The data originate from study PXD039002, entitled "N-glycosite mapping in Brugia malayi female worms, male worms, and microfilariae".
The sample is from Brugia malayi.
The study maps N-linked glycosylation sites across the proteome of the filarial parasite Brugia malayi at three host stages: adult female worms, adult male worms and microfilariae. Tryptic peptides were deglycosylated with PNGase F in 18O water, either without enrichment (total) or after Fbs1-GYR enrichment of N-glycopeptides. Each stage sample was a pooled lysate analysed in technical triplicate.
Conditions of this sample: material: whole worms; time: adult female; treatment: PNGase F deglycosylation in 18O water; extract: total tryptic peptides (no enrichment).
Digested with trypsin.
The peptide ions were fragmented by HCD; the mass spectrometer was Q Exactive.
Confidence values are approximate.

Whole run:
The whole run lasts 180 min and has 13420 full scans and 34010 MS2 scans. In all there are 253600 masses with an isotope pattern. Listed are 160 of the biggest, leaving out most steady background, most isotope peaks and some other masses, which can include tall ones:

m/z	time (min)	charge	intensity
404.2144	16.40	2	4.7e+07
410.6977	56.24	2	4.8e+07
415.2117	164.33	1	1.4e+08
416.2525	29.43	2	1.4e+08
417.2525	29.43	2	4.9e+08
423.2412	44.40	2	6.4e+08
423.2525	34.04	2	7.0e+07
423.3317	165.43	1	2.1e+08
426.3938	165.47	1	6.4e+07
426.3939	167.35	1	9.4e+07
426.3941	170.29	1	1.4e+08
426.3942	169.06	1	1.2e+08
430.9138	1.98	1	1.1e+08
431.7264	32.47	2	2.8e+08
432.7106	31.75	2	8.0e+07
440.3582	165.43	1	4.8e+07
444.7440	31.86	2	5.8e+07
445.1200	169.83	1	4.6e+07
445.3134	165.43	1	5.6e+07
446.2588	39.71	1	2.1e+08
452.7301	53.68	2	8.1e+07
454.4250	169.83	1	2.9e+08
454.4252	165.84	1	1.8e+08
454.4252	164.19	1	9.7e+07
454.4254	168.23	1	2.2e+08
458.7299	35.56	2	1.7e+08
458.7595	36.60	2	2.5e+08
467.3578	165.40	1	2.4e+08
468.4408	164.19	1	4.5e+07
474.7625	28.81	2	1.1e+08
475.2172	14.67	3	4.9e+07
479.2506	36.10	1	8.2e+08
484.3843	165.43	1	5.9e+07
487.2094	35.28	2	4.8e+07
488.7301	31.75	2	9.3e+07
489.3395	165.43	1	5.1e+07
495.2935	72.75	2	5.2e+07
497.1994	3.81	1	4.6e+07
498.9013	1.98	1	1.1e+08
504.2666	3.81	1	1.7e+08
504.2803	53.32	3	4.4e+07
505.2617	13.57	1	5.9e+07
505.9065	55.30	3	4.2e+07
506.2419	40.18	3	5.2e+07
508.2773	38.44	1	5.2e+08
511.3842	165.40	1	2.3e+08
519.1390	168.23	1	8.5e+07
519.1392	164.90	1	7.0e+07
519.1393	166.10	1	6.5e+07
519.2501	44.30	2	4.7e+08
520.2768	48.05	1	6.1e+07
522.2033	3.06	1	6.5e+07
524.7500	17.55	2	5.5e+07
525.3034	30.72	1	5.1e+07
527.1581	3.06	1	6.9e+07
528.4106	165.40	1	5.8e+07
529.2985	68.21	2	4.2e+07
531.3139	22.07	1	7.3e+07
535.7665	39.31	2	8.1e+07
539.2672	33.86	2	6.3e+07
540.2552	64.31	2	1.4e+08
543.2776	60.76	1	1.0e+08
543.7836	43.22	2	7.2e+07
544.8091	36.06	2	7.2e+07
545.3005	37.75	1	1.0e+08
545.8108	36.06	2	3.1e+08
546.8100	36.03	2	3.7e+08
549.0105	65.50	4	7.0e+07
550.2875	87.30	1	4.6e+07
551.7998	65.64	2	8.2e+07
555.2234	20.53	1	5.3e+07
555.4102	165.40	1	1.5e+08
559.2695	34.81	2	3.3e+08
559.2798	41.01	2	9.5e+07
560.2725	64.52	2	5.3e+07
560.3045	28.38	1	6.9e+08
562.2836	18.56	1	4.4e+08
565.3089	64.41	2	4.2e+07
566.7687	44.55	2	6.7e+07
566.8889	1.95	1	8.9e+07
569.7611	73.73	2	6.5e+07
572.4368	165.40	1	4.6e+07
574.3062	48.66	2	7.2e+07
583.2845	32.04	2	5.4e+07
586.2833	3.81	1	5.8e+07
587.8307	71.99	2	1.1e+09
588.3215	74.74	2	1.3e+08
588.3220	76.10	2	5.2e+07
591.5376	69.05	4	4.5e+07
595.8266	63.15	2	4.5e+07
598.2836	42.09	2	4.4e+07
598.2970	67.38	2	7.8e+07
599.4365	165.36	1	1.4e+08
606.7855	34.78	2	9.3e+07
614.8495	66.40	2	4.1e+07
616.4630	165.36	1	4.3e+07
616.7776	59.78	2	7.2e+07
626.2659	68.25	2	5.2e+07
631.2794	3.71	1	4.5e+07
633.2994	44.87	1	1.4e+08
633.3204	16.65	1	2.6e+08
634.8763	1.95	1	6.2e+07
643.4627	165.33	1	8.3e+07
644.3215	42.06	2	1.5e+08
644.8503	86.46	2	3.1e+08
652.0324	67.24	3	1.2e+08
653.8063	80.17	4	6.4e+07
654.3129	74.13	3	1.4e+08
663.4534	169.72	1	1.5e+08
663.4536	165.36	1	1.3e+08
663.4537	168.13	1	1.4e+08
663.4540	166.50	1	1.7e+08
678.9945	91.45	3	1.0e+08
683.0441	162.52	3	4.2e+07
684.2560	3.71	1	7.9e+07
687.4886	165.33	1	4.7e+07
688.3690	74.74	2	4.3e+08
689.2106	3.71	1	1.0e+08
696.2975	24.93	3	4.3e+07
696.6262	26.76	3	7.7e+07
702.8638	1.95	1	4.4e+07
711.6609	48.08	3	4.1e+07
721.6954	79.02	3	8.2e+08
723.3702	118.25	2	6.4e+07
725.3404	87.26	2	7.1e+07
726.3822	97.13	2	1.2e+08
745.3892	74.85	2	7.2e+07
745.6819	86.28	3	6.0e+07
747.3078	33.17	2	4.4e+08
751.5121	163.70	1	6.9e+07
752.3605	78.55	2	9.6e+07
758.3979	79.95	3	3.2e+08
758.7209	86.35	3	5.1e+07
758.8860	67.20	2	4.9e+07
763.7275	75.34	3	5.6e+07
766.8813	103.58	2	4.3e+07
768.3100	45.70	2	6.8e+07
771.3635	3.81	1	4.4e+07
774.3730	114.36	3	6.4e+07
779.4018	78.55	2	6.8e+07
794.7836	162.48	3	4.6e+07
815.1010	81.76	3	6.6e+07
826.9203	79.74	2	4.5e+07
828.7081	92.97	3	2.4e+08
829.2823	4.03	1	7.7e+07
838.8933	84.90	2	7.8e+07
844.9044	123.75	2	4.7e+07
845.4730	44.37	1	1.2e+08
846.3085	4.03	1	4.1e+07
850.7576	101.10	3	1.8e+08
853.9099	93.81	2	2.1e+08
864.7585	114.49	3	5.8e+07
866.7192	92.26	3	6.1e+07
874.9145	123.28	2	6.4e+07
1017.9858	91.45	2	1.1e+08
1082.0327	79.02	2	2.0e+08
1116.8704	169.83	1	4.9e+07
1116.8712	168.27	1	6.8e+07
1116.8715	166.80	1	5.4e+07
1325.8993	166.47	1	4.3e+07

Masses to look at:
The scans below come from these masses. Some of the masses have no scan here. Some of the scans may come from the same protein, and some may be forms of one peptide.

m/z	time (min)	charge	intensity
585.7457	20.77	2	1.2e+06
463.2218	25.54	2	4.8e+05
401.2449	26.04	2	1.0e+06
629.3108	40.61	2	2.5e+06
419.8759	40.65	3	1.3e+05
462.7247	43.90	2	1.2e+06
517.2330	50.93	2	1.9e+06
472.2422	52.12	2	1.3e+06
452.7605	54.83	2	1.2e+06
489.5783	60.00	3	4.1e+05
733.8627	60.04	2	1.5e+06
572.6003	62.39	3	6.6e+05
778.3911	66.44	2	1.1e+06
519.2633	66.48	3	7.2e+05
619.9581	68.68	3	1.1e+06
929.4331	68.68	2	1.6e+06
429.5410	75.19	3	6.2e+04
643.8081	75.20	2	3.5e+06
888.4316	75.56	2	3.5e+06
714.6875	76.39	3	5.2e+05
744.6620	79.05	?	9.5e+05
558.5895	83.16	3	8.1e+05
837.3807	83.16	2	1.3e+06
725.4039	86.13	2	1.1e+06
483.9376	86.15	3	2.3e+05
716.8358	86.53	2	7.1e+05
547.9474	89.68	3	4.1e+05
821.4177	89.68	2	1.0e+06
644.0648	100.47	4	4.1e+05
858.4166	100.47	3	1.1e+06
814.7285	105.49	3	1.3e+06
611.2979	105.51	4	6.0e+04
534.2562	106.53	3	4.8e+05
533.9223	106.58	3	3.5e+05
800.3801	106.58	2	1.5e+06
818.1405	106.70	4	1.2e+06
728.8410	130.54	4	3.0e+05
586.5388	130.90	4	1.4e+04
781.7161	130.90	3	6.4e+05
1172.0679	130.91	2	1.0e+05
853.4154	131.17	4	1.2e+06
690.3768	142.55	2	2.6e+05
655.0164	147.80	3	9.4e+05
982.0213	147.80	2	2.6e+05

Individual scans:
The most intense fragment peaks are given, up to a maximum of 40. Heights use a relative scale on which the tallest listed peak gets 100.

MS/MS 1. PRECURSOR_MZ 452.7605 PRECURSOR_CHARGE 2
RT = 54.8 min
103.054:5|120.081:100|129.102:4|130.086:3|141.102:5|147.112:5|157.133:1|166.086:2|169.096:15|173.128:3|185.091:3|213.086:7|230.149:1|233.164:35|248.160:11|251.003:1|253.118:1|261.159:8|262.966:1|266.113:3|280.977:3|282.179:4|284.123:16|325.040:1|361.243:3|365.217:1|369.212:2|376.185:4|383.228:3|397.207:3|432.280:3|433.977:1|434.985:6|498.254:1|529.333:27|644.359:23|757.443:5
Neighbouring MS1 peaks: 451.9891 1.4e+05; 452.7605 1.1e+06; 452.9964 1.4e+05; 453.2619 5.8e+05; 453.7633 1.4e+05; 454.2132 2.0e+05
Explained peaks: y1 (147.112), y2 (248.160), y3 (361.243), y4 (432.280), y5 (529.333), y6 (644.359), y7 (757.443), b2 (261.159), b3 (376.185), y1-H2O (129.102), y1-NH3 (130.086), y2-H2O (230.149), a2 (233.164), int PA-CO (141.102), int PA (169.096), int DP-CO (185.091), int DP (213.086), int PAI (282.179), int DPA (284.123), int PAIT (383.228), int LDPA (397.207), F immonium (120.081)
Putative IDs:
* FLDPAITK - confident

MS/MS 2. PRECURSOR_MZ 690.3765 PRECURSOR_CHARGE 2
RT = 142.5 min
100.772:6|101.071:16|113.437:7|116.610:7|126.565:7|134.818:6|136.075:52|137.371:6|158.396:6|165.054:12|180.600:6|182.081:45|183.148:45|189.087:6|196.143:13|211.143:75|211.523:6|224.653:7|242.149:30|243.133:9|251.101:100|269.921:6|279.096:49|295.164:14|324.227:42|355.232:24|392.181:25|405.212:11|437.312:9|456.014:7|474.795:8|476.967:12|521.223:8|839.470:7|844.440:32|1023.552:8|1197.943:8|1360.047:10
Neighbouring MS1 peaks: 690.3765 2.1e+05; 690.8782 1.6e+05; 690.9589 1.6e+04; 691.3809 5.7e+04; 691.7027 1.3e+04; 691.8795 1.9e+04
Explained peaks: y1 (182.081), y2 (295.164), b2 (279.096), b3 (392.181), b4 (521.223), b7 (844.440), y3-H2O (405.212), a2 (251.101), int PL-CO (183.148), int PL (211.143), int IQ (242.149), int LE (243.133), int PLL (324.227), int LIQ (355.232), int PLLI (437.312), Q immonium (101.071), Y immonium (136.075)
Putative IDs:
* DYLEPLLIQLY - confident

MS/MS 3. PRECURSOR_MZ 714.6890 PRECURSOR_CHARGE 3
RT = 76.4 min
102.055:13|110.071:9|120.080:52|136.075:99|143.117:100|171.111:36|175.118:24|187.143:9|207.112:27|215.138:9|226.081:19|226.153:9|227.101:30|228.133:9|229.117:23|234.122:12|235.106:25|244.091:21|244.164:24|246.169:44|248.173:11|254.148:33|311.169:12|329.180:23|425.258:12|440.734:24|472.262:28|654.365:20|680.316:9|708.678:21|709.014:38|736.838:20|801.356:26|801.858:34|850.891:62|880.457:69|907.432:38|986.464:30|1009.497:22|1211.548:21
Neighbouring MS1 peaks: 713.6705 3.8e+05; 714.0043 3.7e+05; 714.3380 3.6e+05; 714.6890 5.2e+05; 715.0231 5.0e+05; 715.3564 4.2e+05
Explained peaks: y1 (175.118), y3 (425.258), y5 (654.365), y7 (880.457), y7++ (440.734), y8 (1009.497), y10 (1211.548), y12++ (736.838), y13++ (801.356), y14++ (850.891), y15++ (907.432), y17++ (986.464), b2 (171.111), b3 (228.133), b4 (329.180), b4-H2O (311.169), a2 (143.117), p-H2O+++ (708.678), p-NH3+++ (709.014), int TI-CO (187.143), int FS-CO (207.112), int TI (215.138), int EN-H2O (226.081), int EP (227.101), int VE (229.117), int FS (235.106), int EN (244.091), E immonium (102.055), H immonium (110.071), F immonium (120.080), y13++ iso1 (801.858)
Putative IDs:
* GIGTIVENFSDEPETQHIR - confident

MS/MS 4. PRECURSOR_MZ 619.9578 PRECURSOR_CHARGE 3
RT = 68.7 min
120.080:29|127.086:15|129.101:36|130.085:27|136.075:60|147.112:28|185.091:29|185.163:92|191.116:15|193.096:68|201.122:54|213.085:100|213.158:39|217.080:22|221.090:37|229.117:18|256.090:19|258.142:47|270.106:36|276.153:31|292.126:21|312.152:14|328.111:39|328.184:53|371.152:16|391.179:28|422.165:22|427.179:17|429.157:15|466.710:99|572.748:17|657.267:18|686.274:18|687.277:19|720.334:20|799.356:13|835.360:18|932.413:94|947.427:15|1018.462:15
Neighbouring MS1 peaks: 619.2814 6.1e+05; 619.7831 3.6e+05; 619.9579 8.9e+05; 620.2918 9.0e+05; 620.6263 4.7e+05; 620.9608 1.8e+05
Explained peaks: y1 (147.112), y2 (276.153), y3 (391.179), y6 (720.334), y7 (835.360), y8 (932.413), y8++ (466.710), y10++ (572.748), b2 (213.158), b3 (328.184), y1-H2O (129.101), y1-NH3 (130.085), y2-H2O (258.142), a2 (185.163), int PD-CO (185.091), int DI-CO (201.122), int PD (213.085), int DT (217.080), int DI (229.117), int GPD (270.106), int DPD (328.111), int DTGP (371.152), int PDDT (429.157), int PDDTLD (657.267)
Putative IDs:
* IVDIDTGPDPDDTLDEK - confident
Probably co-isolated: GYAFLTYC[Carbamidomethyl]DK [z=2] - b2 (221.090), b3 (292.126), y3 (422.165), y5 (686.274), y6 (799.356)

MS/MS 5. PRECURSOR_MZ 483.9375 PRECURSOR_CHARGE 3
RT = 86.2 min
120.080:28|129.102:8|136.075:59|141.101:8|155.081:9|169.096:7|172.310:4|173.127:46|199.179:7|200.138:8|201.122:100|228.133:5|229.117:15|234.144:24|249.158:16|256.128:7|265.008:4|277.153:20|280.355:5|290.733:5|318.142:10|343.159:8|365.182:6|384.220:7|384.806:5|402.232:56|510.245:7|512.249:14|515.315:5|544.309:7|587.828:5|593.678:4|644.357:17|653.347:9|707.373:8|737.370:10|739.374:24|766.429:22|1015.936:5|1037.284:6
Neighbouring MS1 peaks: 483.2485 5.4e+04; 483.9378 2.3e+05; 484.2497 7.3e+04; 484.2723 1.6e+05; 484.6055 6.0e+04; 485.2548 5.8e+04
Explained peaks: y2 (234.144), y4 (402.232), y5 (515.315), y6 (644.357), b2 (277.153), b5 (544.309), b6 (707.373), y1-H2O (129.102), y4-H2O (384.220), a2 (249.158), int PAS (256.128), int PGY (318.142), Y immonium (136.075)
Putative IDs:
* IYLPGYVEIPASK - confident

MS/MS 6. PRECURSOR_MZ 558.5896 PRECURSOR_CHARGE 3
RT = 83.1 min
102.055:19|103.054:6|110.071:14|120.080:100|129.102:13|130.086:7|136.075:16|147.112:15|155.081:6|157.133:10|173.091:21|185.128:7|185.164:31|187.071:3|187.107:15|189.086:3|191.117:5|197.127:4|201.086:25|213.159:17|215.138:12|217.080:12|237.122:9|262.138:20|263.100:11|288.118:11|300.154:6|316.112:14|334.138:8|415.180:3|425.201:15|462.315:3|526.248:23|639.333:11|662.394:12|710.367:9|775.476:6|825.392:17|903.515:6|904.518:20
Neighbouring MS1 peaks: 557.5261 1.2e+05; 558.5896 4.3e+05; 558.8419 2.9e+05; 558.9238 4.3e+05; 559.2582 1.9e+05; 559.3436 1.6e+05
Explained peaks: y1 (147.112), y2 (262.138), y3 (425.201), y4 (526.248), y5 (639.333), y6 (710.367), y7 (825.392), b2 (201.086), b3 (316.112), b4 (415.180), y1-H2O (129.102), y1-NH3 (130.086), a2 (173.091), a3 (288.118), int AI-CO (157.133), int AI (185.128), int DA (187.071), int VS (187.107), int SE-CO (189.086), int IT-H2O (197.127), int IT (215.138), int SE (217.080), int FD (263.100), int DAI (300.154), int AFD (334.138), E immonium (102.055), F immonium (120.080), Y immonium (136.075)
Putative IDs:
* AEDVSEAFDAITYDK - confident

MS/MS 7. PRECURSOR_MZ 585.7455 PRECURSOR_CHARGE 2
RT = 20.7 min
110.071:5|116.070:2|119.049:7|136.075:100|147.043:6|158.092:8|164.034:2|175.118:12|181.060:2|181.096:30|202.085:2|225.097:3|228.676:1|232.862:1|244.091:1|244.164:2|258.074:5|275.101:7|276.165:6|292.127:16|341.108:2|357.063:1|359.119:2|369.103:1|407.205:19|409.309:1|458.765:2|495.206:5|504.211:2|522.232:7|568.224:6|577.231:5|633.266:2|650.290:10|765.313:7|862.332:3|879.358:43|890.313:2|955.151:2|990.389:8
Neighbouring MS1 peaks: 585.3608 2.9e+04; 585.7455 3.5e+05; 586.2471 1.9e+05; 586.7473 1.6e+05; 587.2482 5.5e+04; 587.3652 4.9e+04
Explained peaks: y1 (175.118), y2 (276.165), y3 (407.205), y4 (522.232), y5 (650.290), y6 (765.313), y7 (879.358), y8++ (504.211), b2 (292.127), y1-NH3 (158.092), y5-NH3 (633.266), y7-NH3 (862.332), y8-NH3 (990.389), y8-H2O++ (495.206), b2-NH3 (275.101), p-NH3++ (577.231), int DQ (244.091), int DQD (359.119), Y immonium (136.075)
Putative IDs:
* YQNDQDMTR - confident

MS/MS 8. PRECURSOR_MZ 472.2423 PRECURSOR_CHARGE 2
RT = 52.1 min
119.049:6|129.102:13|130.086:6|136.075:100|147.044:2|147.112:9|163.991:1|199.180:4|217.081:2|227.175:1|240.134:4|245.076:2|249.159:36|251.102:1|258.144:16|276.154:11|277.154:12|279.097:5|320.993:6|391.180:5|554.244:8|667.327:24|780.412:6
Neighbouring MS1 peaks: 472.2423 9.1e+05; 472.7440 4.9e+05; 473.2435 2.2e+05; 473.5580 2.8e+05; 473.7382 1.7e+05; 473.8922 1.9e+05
Explained peaks: y1 (147.112), y2 (276.154), y3 (391.180), y4 (554.244), y5 (667.327), y6 (780.412), b2 (277.154), y1-H2O (129.102), y1-NH3 (130.086), y2-H2O (258.144), a2 (249.159), int LL-CO (199.180), int DE-CO (217.081), int LL (227.175), int DE (245.076), int YD-CO (251.102), int YD (279.097), Y immonium (136.075)
Putative IDs:
* YLLYDEK - confident

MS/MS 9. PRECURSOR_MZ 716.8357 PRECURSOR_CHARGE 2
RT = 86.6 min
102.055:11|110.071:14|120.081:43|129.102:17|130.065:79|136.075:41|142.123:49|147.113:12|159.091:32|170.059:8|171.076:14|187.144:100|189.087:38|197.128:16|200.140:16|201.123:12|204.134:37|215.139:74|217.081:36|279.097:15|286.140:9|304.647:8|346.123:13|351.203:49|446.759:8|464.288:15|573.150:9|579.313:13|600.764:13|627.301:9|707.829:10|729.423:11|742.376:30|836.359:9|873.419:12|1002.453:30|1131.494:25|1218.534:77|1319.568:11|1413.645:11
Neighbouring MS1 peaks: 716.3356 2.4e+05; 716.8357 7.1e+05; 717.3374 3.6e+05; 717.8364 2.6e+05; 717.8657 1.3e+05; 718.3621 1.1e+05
Explained peaks: y1 (147.113), y2 (204.134), y3 (351.203), y4 (464.288), y5 (579.313), y6 (742.376), y7 (873.419), y8 (1002.453), y9 (1131.494), y10 (1218.534), y11 (1319.568), b2 (215.139), y1-H2O (129.102), y10-H2O++ (600.764), b2-H2O (197.128), a2 (187.144), p-H2O++ (707.829), int TS-H2O (171.076), int TS (189.087), int SE (217.081), int YD (279.097), int SEE (346.123), E immonium (102.055), F immonium (120.081), Y immonium (136.075)
Putative IDs:
* ITSEEMYDIFGK - confident

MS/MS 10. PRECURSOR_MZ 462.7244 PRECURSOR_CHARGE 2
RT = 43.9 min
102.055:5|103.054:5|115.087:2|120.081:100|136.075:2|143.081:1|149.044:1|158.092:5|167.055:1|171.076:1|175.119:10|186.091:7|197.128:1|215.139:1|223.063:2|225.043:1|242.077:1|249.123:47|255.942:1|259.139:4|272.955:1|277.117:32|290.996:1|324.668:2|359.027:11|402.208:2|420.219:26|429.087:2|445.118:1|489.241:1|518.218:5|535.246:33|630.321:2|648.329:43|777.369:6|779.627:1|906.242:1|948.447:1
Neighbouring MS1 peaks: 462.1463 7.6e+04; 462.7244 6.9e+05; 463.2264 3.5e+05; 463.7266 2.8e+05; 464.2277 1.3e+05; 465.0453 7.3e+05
Explained peaks: y1 (175.119), y4 (420.219), y5 (535.246), y6 (648.329), y6++ (324.668), y7 (777.369), b2 (277.117), y1-NH3 (158.092), y2-NH3 (259.139), y4-H2O (402.208), y5-NH3 (518.218), y6-H2O (630.321), a2 (249.123), E immonium (102.055), F immonium (120.081)
Putative IDs:
* FELN[Deamidated]GSTR - confident

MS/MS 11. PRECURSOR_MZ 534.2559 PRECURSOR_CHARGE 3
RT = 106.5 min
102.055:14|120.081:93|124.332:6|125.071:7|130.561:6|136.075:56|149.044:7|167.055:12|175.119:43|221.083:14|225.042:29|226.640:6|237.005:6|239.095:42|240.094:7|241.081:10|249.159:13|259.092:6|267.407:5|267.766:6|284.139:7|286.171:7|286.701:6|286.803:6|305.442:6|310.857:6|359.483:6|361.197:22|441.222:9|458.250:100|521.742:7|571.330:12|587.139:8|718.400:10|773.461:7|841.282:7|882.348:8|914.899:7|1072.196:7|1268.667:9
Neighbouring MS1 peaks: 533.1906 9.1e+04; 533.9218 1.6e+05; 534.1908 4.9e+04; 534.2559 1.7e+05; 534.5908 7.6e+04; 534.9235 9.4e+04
Explained peaks: y1 (175.119), y2 (361.197), y3 (458.250), y4 (571.330), y4++ (286.171), y5 (718.400), b7 (882.348), y3-NH3 (441.222), a2 (249.159), int EE-H2O (241.081), int EE (259.092), int PW (284.139), E immonium (102.055), F immonium (120.081), Y immonium (136.075)
Putative IDs:
* YLSMEEEFLPWR picked at isotope +1 - probable

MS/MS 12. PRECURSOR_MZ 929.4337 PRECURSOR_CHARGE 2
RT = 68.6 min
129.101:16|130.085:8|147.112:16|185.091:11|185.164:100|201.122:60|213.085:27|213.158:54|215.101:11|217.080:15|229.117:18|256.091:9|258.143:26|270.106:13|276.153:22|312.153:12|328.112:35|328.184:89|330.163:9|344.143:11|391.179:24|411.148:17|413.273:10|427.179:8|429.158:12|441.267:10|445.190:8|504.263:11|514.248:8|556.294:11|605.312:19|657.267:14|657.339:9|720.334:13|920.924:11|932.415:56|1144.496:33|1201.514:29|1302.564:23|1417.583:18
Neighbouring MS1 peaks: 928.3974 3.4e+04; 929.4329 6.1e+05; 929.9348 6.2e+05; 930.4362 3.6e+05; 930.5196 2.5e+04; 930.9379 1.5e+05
The same neutral mass as scan 4, at another charge and at about the same time. Shared peaks include scan 4's b2, b3, y1, y2, y3, y6 and y8.
Explained peaks: y1 (147.112), y2 (276.153), y3 (391.179), y4 (504.263), y5 (605.312), y6 (720.334), y8 (932.415), y10 (1144.496), y11 (1201.514), y12 (1302.564), y13 (1417.583), b2 (213.158), b3 (328.184), b4 (441.267), b5 (556.294), b6 (657.339), y1-H2O (129.101), y1-NH3 (130.085), y2-H2O (258.143), a2 (185.164), a4 (413.273), int PD-CO (185.091), int DI-CO (201.122), int PD (213.085), int VD (215.101), int DT (217.080), int DI (229.117), int GPD (270.106), int IDT-H2O (312.153), int DPD (328.112), int IDT (330.163), int DID (344.143), int PDDT (429.158), int DIDT (445.190), int PDDTLD (657.267)
Putative IDs:
* IVDIDTGPDPDDTLDEK - confident

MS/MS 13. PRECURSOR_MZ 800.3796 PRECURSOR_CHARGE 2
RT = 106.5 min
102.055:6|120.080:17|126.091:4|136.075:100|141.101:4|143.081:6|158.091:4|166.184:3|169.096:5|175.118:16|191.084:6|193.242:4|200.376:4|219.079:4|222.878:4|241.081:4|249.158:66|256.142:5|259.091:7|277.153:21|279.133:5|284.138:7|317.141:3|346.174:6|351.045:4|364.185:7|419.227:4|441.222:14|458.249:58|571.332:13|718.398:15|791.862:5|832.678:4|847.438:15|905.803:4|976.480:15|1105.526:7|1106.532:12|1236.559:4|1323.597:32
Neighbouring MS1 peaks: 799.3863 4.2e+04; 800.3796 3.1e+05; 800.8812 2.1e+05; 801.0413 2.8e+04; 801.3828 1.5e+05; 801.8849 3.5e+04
Explained peaks: y1 (175.118), y3 (458.249), y4 (571.332), y5 (718.398), y6 (847.438), y7 (976.480), y8 (1105.526), y9 (1236.559), y10 (1323.597), b2 (277.153), b3 (364.185), y1-NH3 (158.091), y3-NH3 (441.222), b3-H2O (346.174), a2 (249.158), p-NH3++ (791.862), int SM-CO (191.084), int SM (219.079), int EE-H2O (241.081), int PW-CO (256.142), int EE (259.091), int PW (284.138), E immonium (102.055), F immonium (120.080), Y immonium (136.075)
Putative IDs:
* YLSMEEEFLPWR - confident

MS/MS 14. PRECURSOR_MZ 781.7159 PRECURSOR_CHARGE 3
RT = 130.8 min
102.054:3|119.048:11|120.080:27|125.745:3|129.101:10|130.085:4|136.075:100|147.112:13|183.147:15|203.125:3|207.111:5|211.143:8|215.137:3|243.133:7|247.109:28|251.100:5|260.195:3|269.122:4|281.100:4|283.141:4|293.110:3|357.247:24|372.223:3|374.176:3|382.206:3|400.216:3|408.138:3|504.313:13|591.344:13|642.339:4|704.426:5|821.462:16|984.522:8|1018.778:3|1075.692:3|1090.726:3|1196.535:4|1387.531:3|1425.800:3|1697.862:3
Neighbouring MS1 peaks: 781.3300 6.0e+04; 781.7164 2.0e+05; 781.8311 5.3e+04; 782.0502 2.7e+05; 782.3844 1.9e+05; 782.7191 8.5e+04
Explained peaks: y1 (147.112), y2 (260.195), y3 (357.247), y4 (504.313), y5 (591.344), y6 (704.426), b5 (400.216), b7 (642.339), b11 (1196.535), y1-H2O (129.101), y1-NH3 (130.085), b5-H2O (382.206), a5 (372.223), int PL-CO (183.147), int PL (211.143), int LE-CO (215.137), int LE (243.133), int YE (293.110), int YED (408.138), E immonium (102.054), F immonium (120.080), Y immonium (136.075)
Putative IDs:
* AGISALEFYEDYYN[Deamidated]ISFPLK picked at isotope +2 - probable

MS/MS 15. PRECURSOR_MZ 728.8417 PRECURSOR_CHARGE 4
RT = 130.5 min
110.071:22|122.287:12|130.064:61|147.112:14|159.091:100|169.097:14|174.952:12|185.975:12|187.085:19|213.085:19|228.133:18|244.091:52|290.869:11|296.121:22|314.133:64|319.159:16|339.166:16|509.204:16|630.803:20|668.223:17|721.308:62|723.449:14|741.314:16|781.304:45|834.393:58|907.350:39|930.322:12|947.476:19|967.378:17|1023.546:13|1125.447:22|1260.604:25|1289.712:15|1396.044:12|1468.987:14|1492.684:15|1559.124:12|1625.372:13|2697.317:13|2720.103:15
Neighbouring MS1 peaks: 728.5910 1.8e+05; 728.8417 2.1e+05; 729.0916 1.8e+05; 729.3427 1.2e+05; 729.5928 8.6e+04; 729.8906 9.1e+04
Explained peaks: y1 (147.112), y3 (319.159), y6 (721.308), y7 (834.393), y8 (947.476), y11 (1260.604), y11++ (630.803), b6 (668.223), b7 (781.304), b8 (967.378), b10 (1125.447), b13++ (741.314), int PD (213.085), int LN (228.133), int NE (244.091), int PDT-H2O (296.121), int PDT (314.133), H immonium (110.071), W immonium (159.091)
Putative IDs:
* NADHDDLWSALNEAVPDTLLSWEGDK picked at isotope +1 - probable

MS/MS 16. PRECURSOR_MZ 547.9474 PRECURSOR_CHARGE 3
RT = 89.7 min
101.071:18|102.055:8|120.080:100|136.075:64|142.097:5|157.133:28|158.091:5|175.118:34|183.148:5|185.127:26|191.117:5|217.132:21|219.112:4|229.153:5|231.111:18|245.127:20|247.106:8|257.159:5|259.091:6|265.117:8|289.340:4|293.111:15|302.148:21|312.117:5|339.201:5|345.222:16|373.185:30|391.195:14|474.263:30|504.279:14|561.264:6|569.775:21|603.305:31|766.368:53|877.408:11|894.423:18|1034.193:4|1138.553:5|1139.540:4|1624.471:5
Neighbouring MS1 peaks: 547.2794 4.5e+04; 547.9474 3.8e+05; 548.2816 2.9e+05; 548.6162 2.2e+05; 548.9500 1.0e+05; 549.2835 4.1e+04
Explained peaks: y1 (175.118), y3 (345.222), y4 (474.263), y5 (603.305), y6 (766.368), y7 (894.423), y9 (1138.553), y9++ (569.775), b2 (185.127), b5 (504.279), y1-NH3 (158.091), y2-NH3 (257.159), y7-NH3 (877.408), y9-NH3++ (561.264), a2 (157.133), int AF-CO (191.117), int PF-CO (217.132), int AF (219.112), int PF (245.127), int EE (259.091), int YE-CO (265.117), int YE (293.111), int PFQ (373.185), int AFTA (391.195), Q immonium (101.071), E immonium (102.055), F immonium (120.080), Y immonium (136.075)
Putative IDs:
* IAFTAPFQYEEAVR - confident

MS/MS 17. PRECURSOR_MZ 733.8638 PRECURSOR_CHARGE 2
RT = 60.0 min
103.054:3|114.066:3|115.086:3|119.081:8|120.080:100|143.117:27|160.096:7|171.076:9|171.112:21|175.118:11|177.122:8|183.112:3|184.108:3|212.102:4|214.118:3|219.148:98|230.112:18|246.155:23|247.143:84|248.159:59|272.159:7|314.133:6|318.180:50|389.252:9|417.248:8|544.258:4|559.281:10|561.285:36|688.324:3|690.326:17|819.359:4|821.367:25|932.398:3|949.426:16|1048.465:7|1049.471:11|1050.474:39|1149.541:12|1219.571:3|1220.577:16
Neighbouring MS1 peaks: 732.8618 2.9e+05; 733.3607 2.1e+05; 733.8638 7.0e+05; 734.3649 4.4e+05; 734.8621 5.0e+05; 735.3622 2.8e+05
Explained peaks: y1 (175.118), y2 (246.155), y5 (559.281), y6 (688.324), y7 (819.359), y9 (1048.465), b2 (247.143), b3 (318.180), b4 (417.248), b11 (1219.571), a2 (219.148), a4 (389.252), int VA-CO (143.117), int VA (171.112), int TQ-H2O (212.102), int TQ (230.112), int AVT (272.159), int PTD (314.133), F immonium (120.080), y9 iso1 (1049.471), y9 iso2 (1050.474), b11 iso1 (1220.577)
Putative IDs:
* FVAVTQMEPTDAR picked at isotope +2 - confident

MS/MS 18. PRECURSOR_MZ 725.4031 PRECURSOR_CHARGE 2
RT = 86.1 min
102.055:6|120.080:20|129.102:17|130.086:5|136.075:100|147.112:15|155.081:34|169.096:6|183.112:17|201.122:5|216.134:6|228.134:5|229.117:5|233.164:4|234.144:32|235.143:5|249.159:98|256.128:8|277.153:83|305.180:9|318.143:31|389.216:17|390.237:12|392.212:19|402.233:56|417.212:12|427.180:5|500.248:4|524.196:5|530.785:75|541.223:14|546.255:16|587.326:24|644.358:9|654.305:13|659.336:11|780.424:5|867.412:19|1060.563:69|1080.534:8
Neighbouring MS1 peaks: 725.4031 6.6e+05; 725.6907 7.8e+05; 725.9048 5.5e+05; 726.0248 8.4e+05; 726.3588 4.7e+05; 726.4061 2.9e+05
Same neutral mass as scan 5, in a different charge state and at about the same time. Recurring here: that scan's b2, y2, y4 and y6.
Explained peaks: y1 (147.112), y2 (234.144), y3 (305.180), y4 (402.233), y6 (644.358), y10 (1060.563), y10++ (530.785), y11++ (587.326), b2 (277.153), b3 (390.237), y1-H2O (129.102), y1-NH3 (130.086), y2-H2O (216.134), a2 (249.159), int PG (155.081), int PA (169.096), int VE-CO (201.122), int VE (229.117), int PAS (256.128), int PGY (318.143), int PGYV (417.212), int PGYVE (546.255), int PGYVEI (659.336), E immonium (102.055), Y immonium (136.075)
Putative IDs:
* IYLPGYVEIPASK - confident

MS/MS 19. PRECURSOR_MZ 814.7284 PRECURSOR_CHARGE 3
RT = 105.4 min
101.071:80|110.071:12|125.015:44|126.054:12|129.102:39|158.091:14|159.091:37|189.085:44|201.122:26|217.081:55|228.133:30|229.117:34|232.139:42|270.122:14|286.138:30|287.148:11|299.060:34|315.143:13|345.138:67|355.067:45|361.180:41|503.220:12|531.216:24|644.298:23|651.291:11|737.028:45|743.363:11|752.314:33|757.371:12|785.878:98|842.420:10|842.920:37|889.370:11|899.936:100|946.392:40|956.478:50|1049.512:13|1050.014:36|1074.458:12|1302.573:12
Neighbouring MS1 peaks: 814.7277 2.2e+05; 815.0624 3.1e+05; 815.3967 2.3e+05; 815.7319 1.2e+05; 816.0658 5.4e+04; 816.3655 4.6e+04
Explained peaks: y2 (232.139), y3 (361.180), y6 (752.314), y7 (889.370), y8 (946.392), y9 (1074.458), y11++ (651.291), y13++ (757.371), y14++ (785.878), y15++ (842.420), y16++ (899.936), y17++ (956.478), y18++ (1049.512), b2 (217.081), b3 (345.138), b4 (531.216), b5 (644.298), y1-NH3 (158.091), a2 (189.085), a4 (503.220), int ID-CO (201.122), int LN (228.133), int ID (229.117), int DIG (286.138), int QW-CO (287.148), int QW (315.143), Q immonium (101.071), H immonium (110.071), W immonium (159.091)
Putative IDs:
* SEQWIDIGVLNLQGHFEDEGR - confident

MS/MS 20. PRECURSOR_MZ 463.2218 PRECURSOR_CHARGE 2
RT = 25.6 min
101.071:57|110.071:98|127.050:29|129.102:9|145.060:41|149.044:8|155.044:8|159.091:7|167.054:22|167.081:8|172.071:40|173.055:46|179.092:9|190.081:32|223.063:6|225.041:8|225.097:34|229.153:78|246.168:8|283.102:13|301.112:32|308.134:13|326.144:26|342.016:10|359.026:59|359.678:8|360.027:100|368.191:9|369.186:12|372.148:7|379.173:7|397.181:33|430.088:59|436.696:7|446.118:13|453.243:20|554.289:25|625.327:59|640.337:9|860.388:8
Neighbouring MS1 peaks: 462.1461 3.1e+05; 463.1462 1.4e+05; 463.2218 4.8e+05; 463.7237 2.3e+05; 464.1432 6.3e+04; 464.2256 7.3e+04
Explained peaks: y2 (229.153), y4 (453.243), y5 (554.289), y6 (625.327), b2 (173.055), b3 (301.112), b4 (372.148), y7-H2O++ (368.191), b2-H2O (155.044), b3-H2O (283.102), a2 (145.060), int SH (225.097), int TSH-H2O (308.134), int TSH (326.144), int ATSH (397.181), Q immonium (101.071), H immonium (110.071)
Putative IDs:
* DGQATSHPL - confident

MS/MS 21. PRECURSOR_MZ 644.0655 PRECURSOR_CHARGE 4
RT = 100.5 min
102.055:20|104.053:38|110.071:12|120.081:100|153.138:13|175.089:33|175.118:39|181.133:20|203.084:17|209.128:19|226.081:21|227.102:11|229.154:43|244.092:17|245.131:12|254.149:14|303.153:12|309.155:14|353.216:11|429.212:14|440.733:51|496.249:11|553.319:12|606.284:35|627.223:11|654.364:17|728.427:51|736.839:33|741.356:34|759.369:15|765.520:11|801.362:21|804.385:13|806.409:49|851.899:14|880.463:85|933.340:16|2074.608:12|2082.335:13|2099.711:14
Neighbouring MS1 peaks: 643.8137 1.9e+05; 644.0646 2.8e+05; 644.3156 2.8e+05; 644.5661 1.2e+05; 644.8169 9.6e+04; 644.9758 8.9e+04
Explained peaks: y1 (175.118), y4 (553.319), y5 (654.364), y7 (880.463), y7++ (440.733), y10++ (606.284), y12++ (736.839), y13++ (801.362), b2 (203.084), b8 (759.369), y8-H2O++ (496.249), b8-H2O (741.356), a2 (175.089), int EN-H2O (226.081), int EP (227.102), int EN (244.092), E immonium (102.055), M immonium (104.053), H immonium (110.071), F immonium (120.081)
Putative IDs:
* MALN[Deamidated]GIGTIVENFSDEPETQHIR picked at isotope +1 - probable

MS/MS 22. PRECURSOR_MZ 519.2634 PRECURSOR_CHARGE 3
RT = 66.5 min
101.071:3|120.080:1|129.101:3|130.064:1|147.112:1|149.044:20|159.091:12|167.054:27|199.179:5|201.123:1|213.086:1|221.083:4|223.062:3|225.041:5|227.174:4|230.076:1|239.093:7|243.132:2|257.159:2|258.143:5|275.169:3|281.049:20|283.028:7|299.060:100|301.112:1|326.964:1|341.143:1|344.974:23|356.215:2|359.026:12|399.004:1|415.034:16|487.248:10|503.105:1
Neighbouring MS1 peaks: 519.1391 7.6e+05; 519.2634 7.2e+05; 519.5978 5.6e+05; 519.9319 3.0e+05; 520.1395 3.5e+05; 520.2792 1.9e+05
Explained peaks: y1 (147.112), y2 (275.169), y4 (487.248), b2 (227.174), b3 (356.215), y1-H2O (129.101), y2-H2O (257.159), y2-NH3 (258.143), a2 (199.179), Q immonium (101.071), W immonium (159.091)
Putative IDs:
* ILEVAGGDQWPDQK - probable

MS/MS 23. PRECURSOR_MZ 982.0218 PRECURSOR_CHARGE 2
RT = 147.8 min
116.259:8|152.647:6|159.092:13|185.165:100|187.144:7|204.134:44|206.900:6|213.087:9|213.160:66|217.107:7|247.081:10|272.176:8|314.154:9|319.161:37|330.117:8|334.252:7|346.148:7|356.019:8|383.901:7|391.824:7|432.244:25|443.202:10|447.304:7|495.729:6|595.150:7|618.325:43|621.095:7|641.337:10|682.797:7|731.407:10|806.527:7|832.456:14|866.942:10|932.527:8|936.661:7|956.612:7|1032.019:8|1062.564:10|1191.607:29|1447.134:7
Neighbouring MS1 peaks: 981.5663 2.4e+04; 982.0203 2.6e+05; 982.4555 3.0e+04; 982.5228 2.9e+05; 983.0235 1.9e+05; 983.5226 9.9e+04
Explained peaks: y2 (204.134), y3 (319.161), y4 (432.244), y5 (618.325), y6 (731.407), y7 (832.456), y9 (1062.564), y10 (1191.607), b2 (213.160), a2 (185.165), W immonium (159.092)
Putative IDs:
* IVVN[Deamidated]ETLEMVTLWLDGK picked at isotope +2 - probable

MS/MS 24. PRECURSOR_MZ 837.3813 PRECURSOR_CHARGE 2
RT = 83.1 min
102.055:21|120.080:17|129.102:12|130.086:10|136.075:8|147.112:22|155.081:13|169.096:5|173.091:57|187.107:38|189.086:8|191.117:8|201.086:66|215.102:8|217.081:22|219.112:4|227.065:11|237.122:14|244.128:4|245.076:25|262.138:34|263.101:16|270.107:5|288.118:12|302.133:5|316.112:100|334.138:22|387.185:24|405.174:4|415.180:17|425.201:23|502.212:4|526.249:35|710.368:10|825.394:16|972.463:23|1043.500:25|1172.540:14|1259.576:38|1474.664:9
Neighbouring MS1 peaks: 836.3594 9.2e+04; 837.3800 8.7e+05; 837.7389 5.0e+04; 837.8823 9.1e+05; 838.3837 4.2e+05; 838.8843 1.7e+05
The same neutral mass as scan 6, in a different charge state and at about the same time. Shared peaks include that scan's b3, b4, y1, y2, y3, y4, y6 and y7.
Explained peaks: y1 (147.112), y2 (262.138), y3 (425.201), y4 (526.249), y6 (710.368), y7 (825.394), y8 (972.463), y9 (1043.500), y10 (1172.540), y11 (1259.576), b2 (201.086), b3 (316.112), b4 (415.180), b5 (502.212), y1-H2O (129.102), y1-NH3 (130.086), y2-H2O (244.128), a2 (173.091), a3 (288.118), a4 (387.185), int VS-H2O (169.096), int VS (187.107), int SE-CO (189.086), int AF-CO (191.117), int DV (215.102), int SE (217.081), int AF (219.112), int ED-H2O (227.065), int ED (245.076), int FD (263.101), int DVS (302.133), int AFD (334.138), int AFDA (405.174), E immonium (102.055), F immonium (120.080), Y immonium (136.075)
Putative IDs:
* AEDVSEAFDAITYDK - confident

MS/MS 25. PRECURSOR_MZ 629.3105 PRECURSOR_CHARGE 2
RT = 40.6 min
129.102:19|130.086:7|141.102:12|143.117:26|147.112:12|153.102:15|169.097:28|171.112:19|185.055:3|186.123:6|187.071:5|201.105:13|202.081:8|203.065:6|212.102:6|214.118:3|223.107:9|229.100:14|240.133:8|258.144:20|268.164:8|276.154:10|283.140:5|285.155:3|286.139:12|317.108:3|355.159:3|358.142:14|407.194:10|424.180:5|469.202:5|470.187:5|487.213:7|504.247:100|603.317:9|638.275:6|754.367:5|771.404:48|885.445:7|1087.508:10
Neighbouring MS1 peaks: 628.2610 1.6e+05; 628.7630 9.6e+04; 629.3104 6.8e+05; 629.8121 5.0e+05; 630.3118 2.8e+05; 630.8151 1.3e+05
Explained peaks: y1 (147.112), y2 (276.154), y3 (407.194), y4 (504.247), y5 (603.317), y7 (771.404), y8 (885.445), y10 (1087.508), b2 (171.112), b3 (286.139), b5 (487.213), b8 (754.367), y1-H2O (129.102), y1-NH3 (130.086), b2-H2O (153.102), b4-H2O (355.159), b5-H2O (469.202), b5-NH3 (470.187), b7-NH3 (638.275), a2 (143.117), a3 (258.144), int PA-CO (141.102), int PA (169.097), int DS-H2O (185.055), int AD (187.071), int PM-CO (201.105), int SN (202.081), int DS (203.065), int NP (212.102), int PM (229.100), int PAV (268.164), int NPA (283.140), int DSN (317.108), int PME (358.142)
Putative IDs:
* VADSNPAVPMEK - confident

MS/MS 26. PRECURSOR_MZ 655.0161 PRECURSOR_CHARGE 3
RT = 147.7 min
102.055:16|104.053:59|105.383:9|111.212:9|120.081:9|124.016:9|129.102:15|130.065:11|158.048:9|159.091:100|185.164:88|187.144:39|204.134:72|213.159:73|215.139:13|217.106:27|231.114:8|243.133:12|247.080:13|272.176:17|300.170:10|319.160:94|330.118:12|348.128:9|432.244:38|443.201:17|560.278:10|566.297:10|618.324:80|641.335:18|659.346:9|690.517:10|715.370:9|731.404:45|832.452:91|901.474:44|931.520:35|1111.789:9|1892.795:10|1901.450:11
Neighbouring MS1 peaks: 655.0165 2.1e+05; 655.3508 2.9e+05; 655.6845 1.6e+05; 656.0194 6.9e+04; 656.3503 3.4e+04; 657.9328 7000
Explained peaks: y2 (204.134), y3 (319.160), y4 (432.244), y5 (618.324), y6 (731.404), y7 (832.452), y8 (931.520), b2 (213.159), y1-H2O (129.102), a2 (185.164), int TL-CO (187.144), int TL (215.139), int MV (231.114), int LE (243.133), int LW-CO (272.176), int LW (300.170), E immonium (102.055), M immonium (104.053), W immonium (159.091)
Putative IDs:
* IVVN[Deamidated]ETLEMVTLWLDGK picked at isotope +2 - probable

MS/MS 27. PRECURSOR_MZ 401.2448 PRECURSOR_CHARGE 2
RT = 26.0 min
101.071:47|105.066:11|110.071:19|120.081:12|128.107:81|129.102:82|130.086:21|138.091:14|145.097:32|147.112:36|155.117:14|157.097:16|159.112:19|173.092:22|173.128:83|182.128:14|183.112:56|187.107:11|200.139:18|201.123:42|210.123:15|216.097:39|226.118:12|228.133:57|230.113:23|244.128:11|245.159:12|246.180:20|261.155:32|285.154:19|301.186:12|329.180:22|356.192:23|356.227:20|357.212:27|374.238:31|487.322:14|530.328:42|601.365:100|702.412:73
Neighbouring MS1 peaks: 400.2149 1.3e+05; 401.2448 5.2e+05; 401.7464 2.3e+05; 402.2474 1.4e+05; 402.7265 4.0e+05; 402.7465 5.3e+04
Explained peaks: y1 (147.112), y2 (246.180), y3 (374.238), y5 (530.328), y6 (601.365), y6++ (301.186), y7 (702.412), b2 (201.123), b4 (329.180), y1-H2O (129.102), y1-NH3 (130.086), y3-H2O (356.227), y3-NH3 (357.212), b2-H2O (183.112), a2 (173.128), int TA-CO (145.097), int GV (157.097), int TA (173.092), int VQ-CO (200.139), int VQ (228.133), int TAG (230.113), int GVQ (285.154), int AGVQ (356.192), Q immonium (101.071)
Putative IDs:
* VTAGVQVK - confident

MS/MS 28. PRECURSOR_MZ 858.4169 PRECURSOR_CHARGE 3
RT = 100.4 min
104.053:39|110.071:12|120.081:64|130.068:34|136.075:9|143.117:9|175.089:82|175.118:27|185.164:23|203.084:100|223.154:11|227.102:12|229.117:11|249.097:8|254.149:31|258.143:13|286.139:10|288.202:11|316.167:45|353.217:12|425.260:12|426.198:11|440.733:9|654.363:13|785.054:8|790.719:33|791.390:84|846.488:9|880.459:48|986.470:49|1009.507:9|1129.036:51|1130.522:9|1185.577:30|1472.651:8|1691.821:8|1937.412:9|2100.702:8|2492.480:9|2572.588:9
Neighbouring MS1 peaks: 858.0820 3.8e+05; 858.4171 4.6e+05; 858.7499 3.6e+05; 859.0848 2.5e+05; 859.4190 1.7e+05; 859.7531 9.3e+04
Explained peaks: y1 (175.118), y2 (288.202), y3 (425.260), y5 (654.363), y7 (880.459), y7++ (440.733), y8 (1009.507), y17++ (986.470), y20++ (1129.036), y21++ (1185.577), y21+++ (790.719), b2 (203.084), b3 (316.167), a2 (175.089), int EP (227.102), int LN[Deamidated] (229.117), int LN[Deamidated]G (286.139), M immonium (104.053), H immonium (110.071), F immonium (120.081)
Putative IDs:
* MALN[Deamidated]GIGTIVENFSDEPETQHIR picked at isotope +1 - probable

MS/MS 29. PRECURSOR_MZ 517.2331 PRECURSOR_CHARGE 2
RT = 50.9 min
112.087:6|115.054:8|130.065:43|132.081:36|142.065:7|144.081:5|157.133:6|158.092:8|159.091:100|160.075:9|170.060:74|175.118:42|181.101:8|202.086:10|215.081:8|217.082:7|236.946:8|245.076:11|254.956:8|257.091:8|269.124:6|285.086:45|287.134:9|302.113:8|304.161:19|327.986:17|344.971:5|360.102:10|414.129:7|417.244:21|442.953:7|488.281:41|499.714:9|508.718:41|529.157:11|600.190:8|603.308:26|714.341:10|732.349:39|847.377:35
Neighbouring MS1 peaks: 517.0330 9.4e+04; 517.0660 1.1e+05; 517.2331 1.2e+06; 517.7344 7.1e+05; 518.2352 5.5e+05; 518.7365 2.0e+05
Explained peaks: y1 (175.118), y2 (304.161), y3 (417.244), y4 (488.281), y5 (603.308), y6 (732.349), y7 (847.377), b2 (302.113), y1-NH3 (158.092), y2-NH3 (287.134), y6-H2O (714.341), p-NH3++ (508.718), int DE-CO (217.082), int DE (245.076), int DED (360.102), R-NH3 immonium (112.087), W immonium (159.091)
Putative IDs:
* WDEDALER - confident

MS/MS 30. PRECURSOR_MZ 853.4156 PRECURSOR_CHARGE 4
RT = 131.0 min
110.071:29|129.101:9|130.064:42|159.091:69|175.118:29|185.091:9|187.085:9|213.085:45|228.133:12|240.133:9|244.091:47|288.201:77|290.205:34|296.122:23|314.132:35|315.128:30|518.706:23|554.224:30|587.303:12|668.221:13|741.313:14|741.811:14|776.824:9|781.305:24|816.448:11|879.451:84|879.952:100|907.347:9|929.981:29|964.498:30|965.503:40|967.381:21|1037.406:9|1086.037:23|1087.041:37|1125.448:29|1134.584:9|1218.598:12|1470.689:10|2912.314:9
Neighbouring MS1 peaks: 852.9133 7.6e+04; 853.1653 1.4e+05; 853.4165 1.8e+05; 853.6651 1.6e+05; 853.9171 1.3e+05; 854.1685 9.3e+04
Explained peaks: y1 (175.118), y2 (288.201), y7 (816.448), y10 (1218.598), y15++ (879.451), y17++ (964.498), y19++ (1086.037), b6 (668.221), b7 (781.305), b8 (967.381), b10 (1125.448), b13++ (741.313), b14++ (776.824), b9-H2O++ (518.706), b10-H2O++ (554.224), int PD-CO (185.091), int PD (213.085), int LN (228.133), int NE (244.091), int PDT-H2O (296.122), int PDT (314.132), int NEA (315.128), H immonium (110.071), W immonium (159.091), b13++ iso1 (741.811), y15++ iso1 (879.952)
Putative IDs:
* NADHDDLWSALNEAVPDTLLSWEGDKLDIR picked at isotope +2 - probable

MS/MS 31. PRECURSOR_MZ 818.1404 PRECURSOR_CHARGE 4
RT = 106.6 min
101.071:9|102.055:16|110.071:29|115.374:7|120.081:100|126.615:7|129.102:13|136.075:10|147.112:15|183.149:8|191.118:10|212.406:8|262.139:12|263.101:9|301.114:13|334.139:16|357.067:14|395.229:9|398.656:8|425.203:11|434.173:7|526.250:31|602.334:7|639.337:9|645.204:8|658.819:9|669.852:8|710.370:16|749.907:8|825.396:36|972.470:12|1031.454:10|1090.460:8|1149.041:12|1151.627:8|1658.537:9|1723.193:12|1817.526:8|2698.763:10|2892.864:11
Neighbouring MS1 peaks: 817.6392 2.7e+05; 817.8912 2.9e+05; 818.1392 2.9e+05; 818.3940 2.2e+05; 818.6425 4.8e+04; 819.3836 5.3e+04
Explained peaks: y1 (147.112), y2 (262.139), y3 (425.203), y4 (526.250), y5 (639.337), y6 (710.370), y7 (825.396), y8 (972.470), b3 (301.114), y1-H2O (129.102), int FD (263.101), int AFD (334.139), Q immonium (101.071), E immonium (102.055), H immonium (110.071), F immonium (120.081), Y immonium (136.075)
Putative IDs:
* DGQATSHPLSFPIDKAEDVSEAFDAITYDK picked at isotope +2 - probable

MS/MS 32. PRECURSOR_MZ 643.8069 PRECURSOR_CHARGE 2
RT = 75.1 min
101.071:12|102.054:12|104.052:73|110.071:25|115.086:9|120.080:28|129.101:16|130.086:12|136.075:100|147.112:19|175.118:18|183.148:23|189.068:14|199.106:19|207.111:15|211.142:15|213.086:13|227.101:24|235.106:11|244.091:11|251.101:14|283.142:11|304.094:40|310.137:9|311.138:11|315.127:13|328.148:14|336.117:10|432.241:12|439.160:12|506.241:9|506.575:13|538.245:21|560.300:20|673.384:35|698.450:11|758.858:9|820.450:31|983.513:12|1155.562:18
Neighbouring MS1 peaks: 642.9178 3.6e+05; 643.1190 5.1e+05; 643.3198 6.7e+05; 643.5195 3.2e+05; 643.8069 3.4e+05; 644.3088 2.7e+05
Explained peaks: y1 (147.112), y4 (432.241), y5 (560.300), y6 (673.384), y7 (820.450), y8 (983.513), y10 (1155.562), b2 (189.068), b3 (304.094), y1-H2O (129.101), y1-NH3 (130.086), int QD (244.091), int YF-CO (283.142), int YF (311.138), int QDA (315.127), int GDY (336.117), Q immonium (101.071), M immonium (104.052), F immonium (120.080), Y immonium (136.075)
Putative IDs:
* MGDYFLQDAVK - confident

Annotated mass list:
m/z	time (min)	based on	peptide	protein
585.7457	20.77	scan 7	YQNDQDMTR	Bm5654, isoform c (A0A1P6C580)
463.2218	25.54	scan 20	DGQATSHPL	Bm5654, isoform c (A0A1P6C580)
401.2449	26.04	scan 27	VTAGVQVK	Bm5654, isoform c (A0A1P6C580)
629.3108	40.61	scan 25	VADSNPAVPMEK	Bm5654, isoform c (A0A1P6C580)
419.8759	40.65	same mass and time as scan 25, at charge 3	VADSNPAVPMEK	Bm5654, isoform c (A0A1P6C580)
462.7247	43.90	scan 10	FELN[Deamidated]GSTR	bma-ttr-41
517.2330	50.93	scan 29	WDEDALER	Bm5654, isoform c (A0A1P6C580)
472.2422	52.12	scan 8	YLLYDEK	Bm5654, isoform c (A0A1P6C580)
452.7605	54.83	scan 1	FLDPAITK	Receptor expression-enhancing protein (A0A0K0JER4)
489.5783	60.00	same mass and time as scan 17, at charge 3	FVAVTQMEPTDAR picked at isotope +2	Bm5654, isoform c (A0A1P6C580)
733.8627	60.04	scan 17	FVAVTQMEPTDAR picked at isotope +2	Bm5654, isoform c (A0A1P6C580)
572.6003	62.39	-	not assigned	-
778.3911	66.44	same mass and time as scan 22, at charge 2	ILEVAGGDQWPDQK	Receptor expression-enhancing protein (A0A0K0JER4)
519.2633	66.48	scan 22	ILEVAGGDQWPDQK	Receptor expression-enhancing protein (A0A0K0JER4)
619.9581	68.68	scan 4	IVDIDTGPDPDDTLDEK	bma-ttr-41
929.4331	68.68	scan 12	IVDIDTGPDPDDTLDEK	bma-ttr-41
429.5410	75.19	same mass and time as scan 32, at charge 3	MGDYFLQDAVK	Bm5654, isoform c (A0A1P6C580)
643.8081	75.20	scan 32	MGDYFLQDAVK	Bm5654, isoform c (A0A1P6C580)
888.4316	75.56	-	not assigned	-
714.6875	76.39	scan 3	GIGTIVENFSDEPETQHIR	Bm5654, isoform c (A0A1P6C580)
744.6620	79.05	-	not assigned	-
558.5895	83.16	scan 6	AEDVSEAFDAITYDK	Bm5654, isoform c (A0A1P6C580)
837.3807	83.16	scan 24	AEDVSEAFDAITYDK	Bm5654, isoform c (A0A1P6C580)
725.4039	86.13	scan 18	IYLPGYVEIPASK	Bm5654, isoform c (A0A1P6C580)
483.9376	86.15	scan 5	IYLPGYVEIPASK	Bm5654, isoform c (A0A1P6C580)
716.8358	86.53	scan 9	ITSEEMYDIFGK	bma-sftb-6
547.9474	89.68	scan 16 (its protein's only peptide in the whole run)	IAFTAPFQYEEAVR	bma-elo-6 (rests on one peptide)
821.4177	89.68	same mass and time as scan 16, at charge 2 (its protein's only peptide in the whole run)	IAFTAPFQYEEAVR	bma-elo-6 (rests on one peptide)
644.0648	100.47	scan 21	MALN[Deamidated]GIGTIVENFSDEPETQHIR picked at isotope +1	Bm5654, isoform c (A0A1P6C580)
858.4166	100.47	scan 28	MALN[Deamidated]GIGTIVENFSDEPETQHIR picked at isotope +1	Bm5654, isoform c (A0A1P6C580)
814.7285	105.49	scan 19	SEQWIDIGVLNLQGHFEDEGR	bma-ttr-41
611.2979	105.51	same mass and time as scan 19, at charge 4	SEQWIDIGVLNLQGHFEDEGR	bma-ttr-41
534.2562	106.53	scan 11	YLSMEEEFLPWR picked at isotope +1	Bm5654, isoform c (A0A1P6C580)
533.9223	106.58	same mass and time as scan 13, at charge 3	YLSMEEEFLPWR	Bm5654, isoform c (A0A1P6C580)
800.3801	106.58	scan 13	YLSMEEEFLPWR	Bm5654, isoform c (A0A1P6C580)
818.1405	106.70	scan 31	DGQATSHPLSFPIDKAEDVSEAFDAITYDK picked at isotope +2	Bm5654, isoform c (A0A1P6C580)
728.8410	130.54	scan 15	NADHDDLWSALNEAVPDTLLSWEGDK picked at isotope +1	Bm5654, isoform c (A0A1P6C580)
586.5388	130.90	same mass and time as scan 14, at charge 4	AGISALEFYEDYYN[Deamidated]ISFPLK picked at isotope +2	Bm5654, isoform c (A0A1P6C580)
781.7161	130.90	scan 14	AGISALEFYEDYYN[Deamidated]ISFPLK picked at isotope +2	Bm5654, isoform c (A0A1P6C580)
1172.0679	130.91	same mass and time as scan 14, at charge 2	AGISALEFYEDYYN[Deamidated]ISFPLK picked at isotope +2	Bm5654, isoform c (A0A1P6C580)
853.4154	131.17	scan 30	NADHDDLWSALNEAVPDTLLSWEGDKLDIR picked at isotope +2	Bm5654, isoform c (A0A1P6C580)
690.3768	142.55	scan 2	DYLEPLLIQLY	Bm5654, isoform c (A0A1P6C580)
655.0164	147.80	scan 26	IVVN[Deamidated]ETLEMVTLWLDGK picked at isotope +2	Bm5654, isoform c (A0A1P6C580)
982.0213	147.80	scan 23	IVVN[Deamidated]ETLEMVTLWLDGK picked at isotope +2	Bm5654, isoform c (A0A1P6C580)

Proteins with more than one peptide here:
- Scans 1 and 22: 2 peptides of Receptor expression-enhancing protein (Bm4457, A0A0K0JER4). These scans cover residues 6-19 and 171-178 of its 192 residues.
- Scans 2, 3, 5, 6, 7, 8, 11, 13, 14, 15, 17, 18, 20, 21, 23, 24, 25, 26, 27, 28, 29, 30, 31 and 32: 19 peptides of Bm5654, isoform c (Bm5654, A0A1P6C580). These scans cover residues 8-19, 120-132, 253-260, 262-278, 307-328, 427-446, 473-479, 539-549, 555-584, 616-645, 679-686 and 795-840 of its 1089 residues.
- Scans 4, 10, 12 and 19: 3 peptides of BMA-TTR-41 (bma-ttr-41, A0A0H5SAB8). These scans cover residues 46-62, 70-77 and 119-139 of its 143 residues.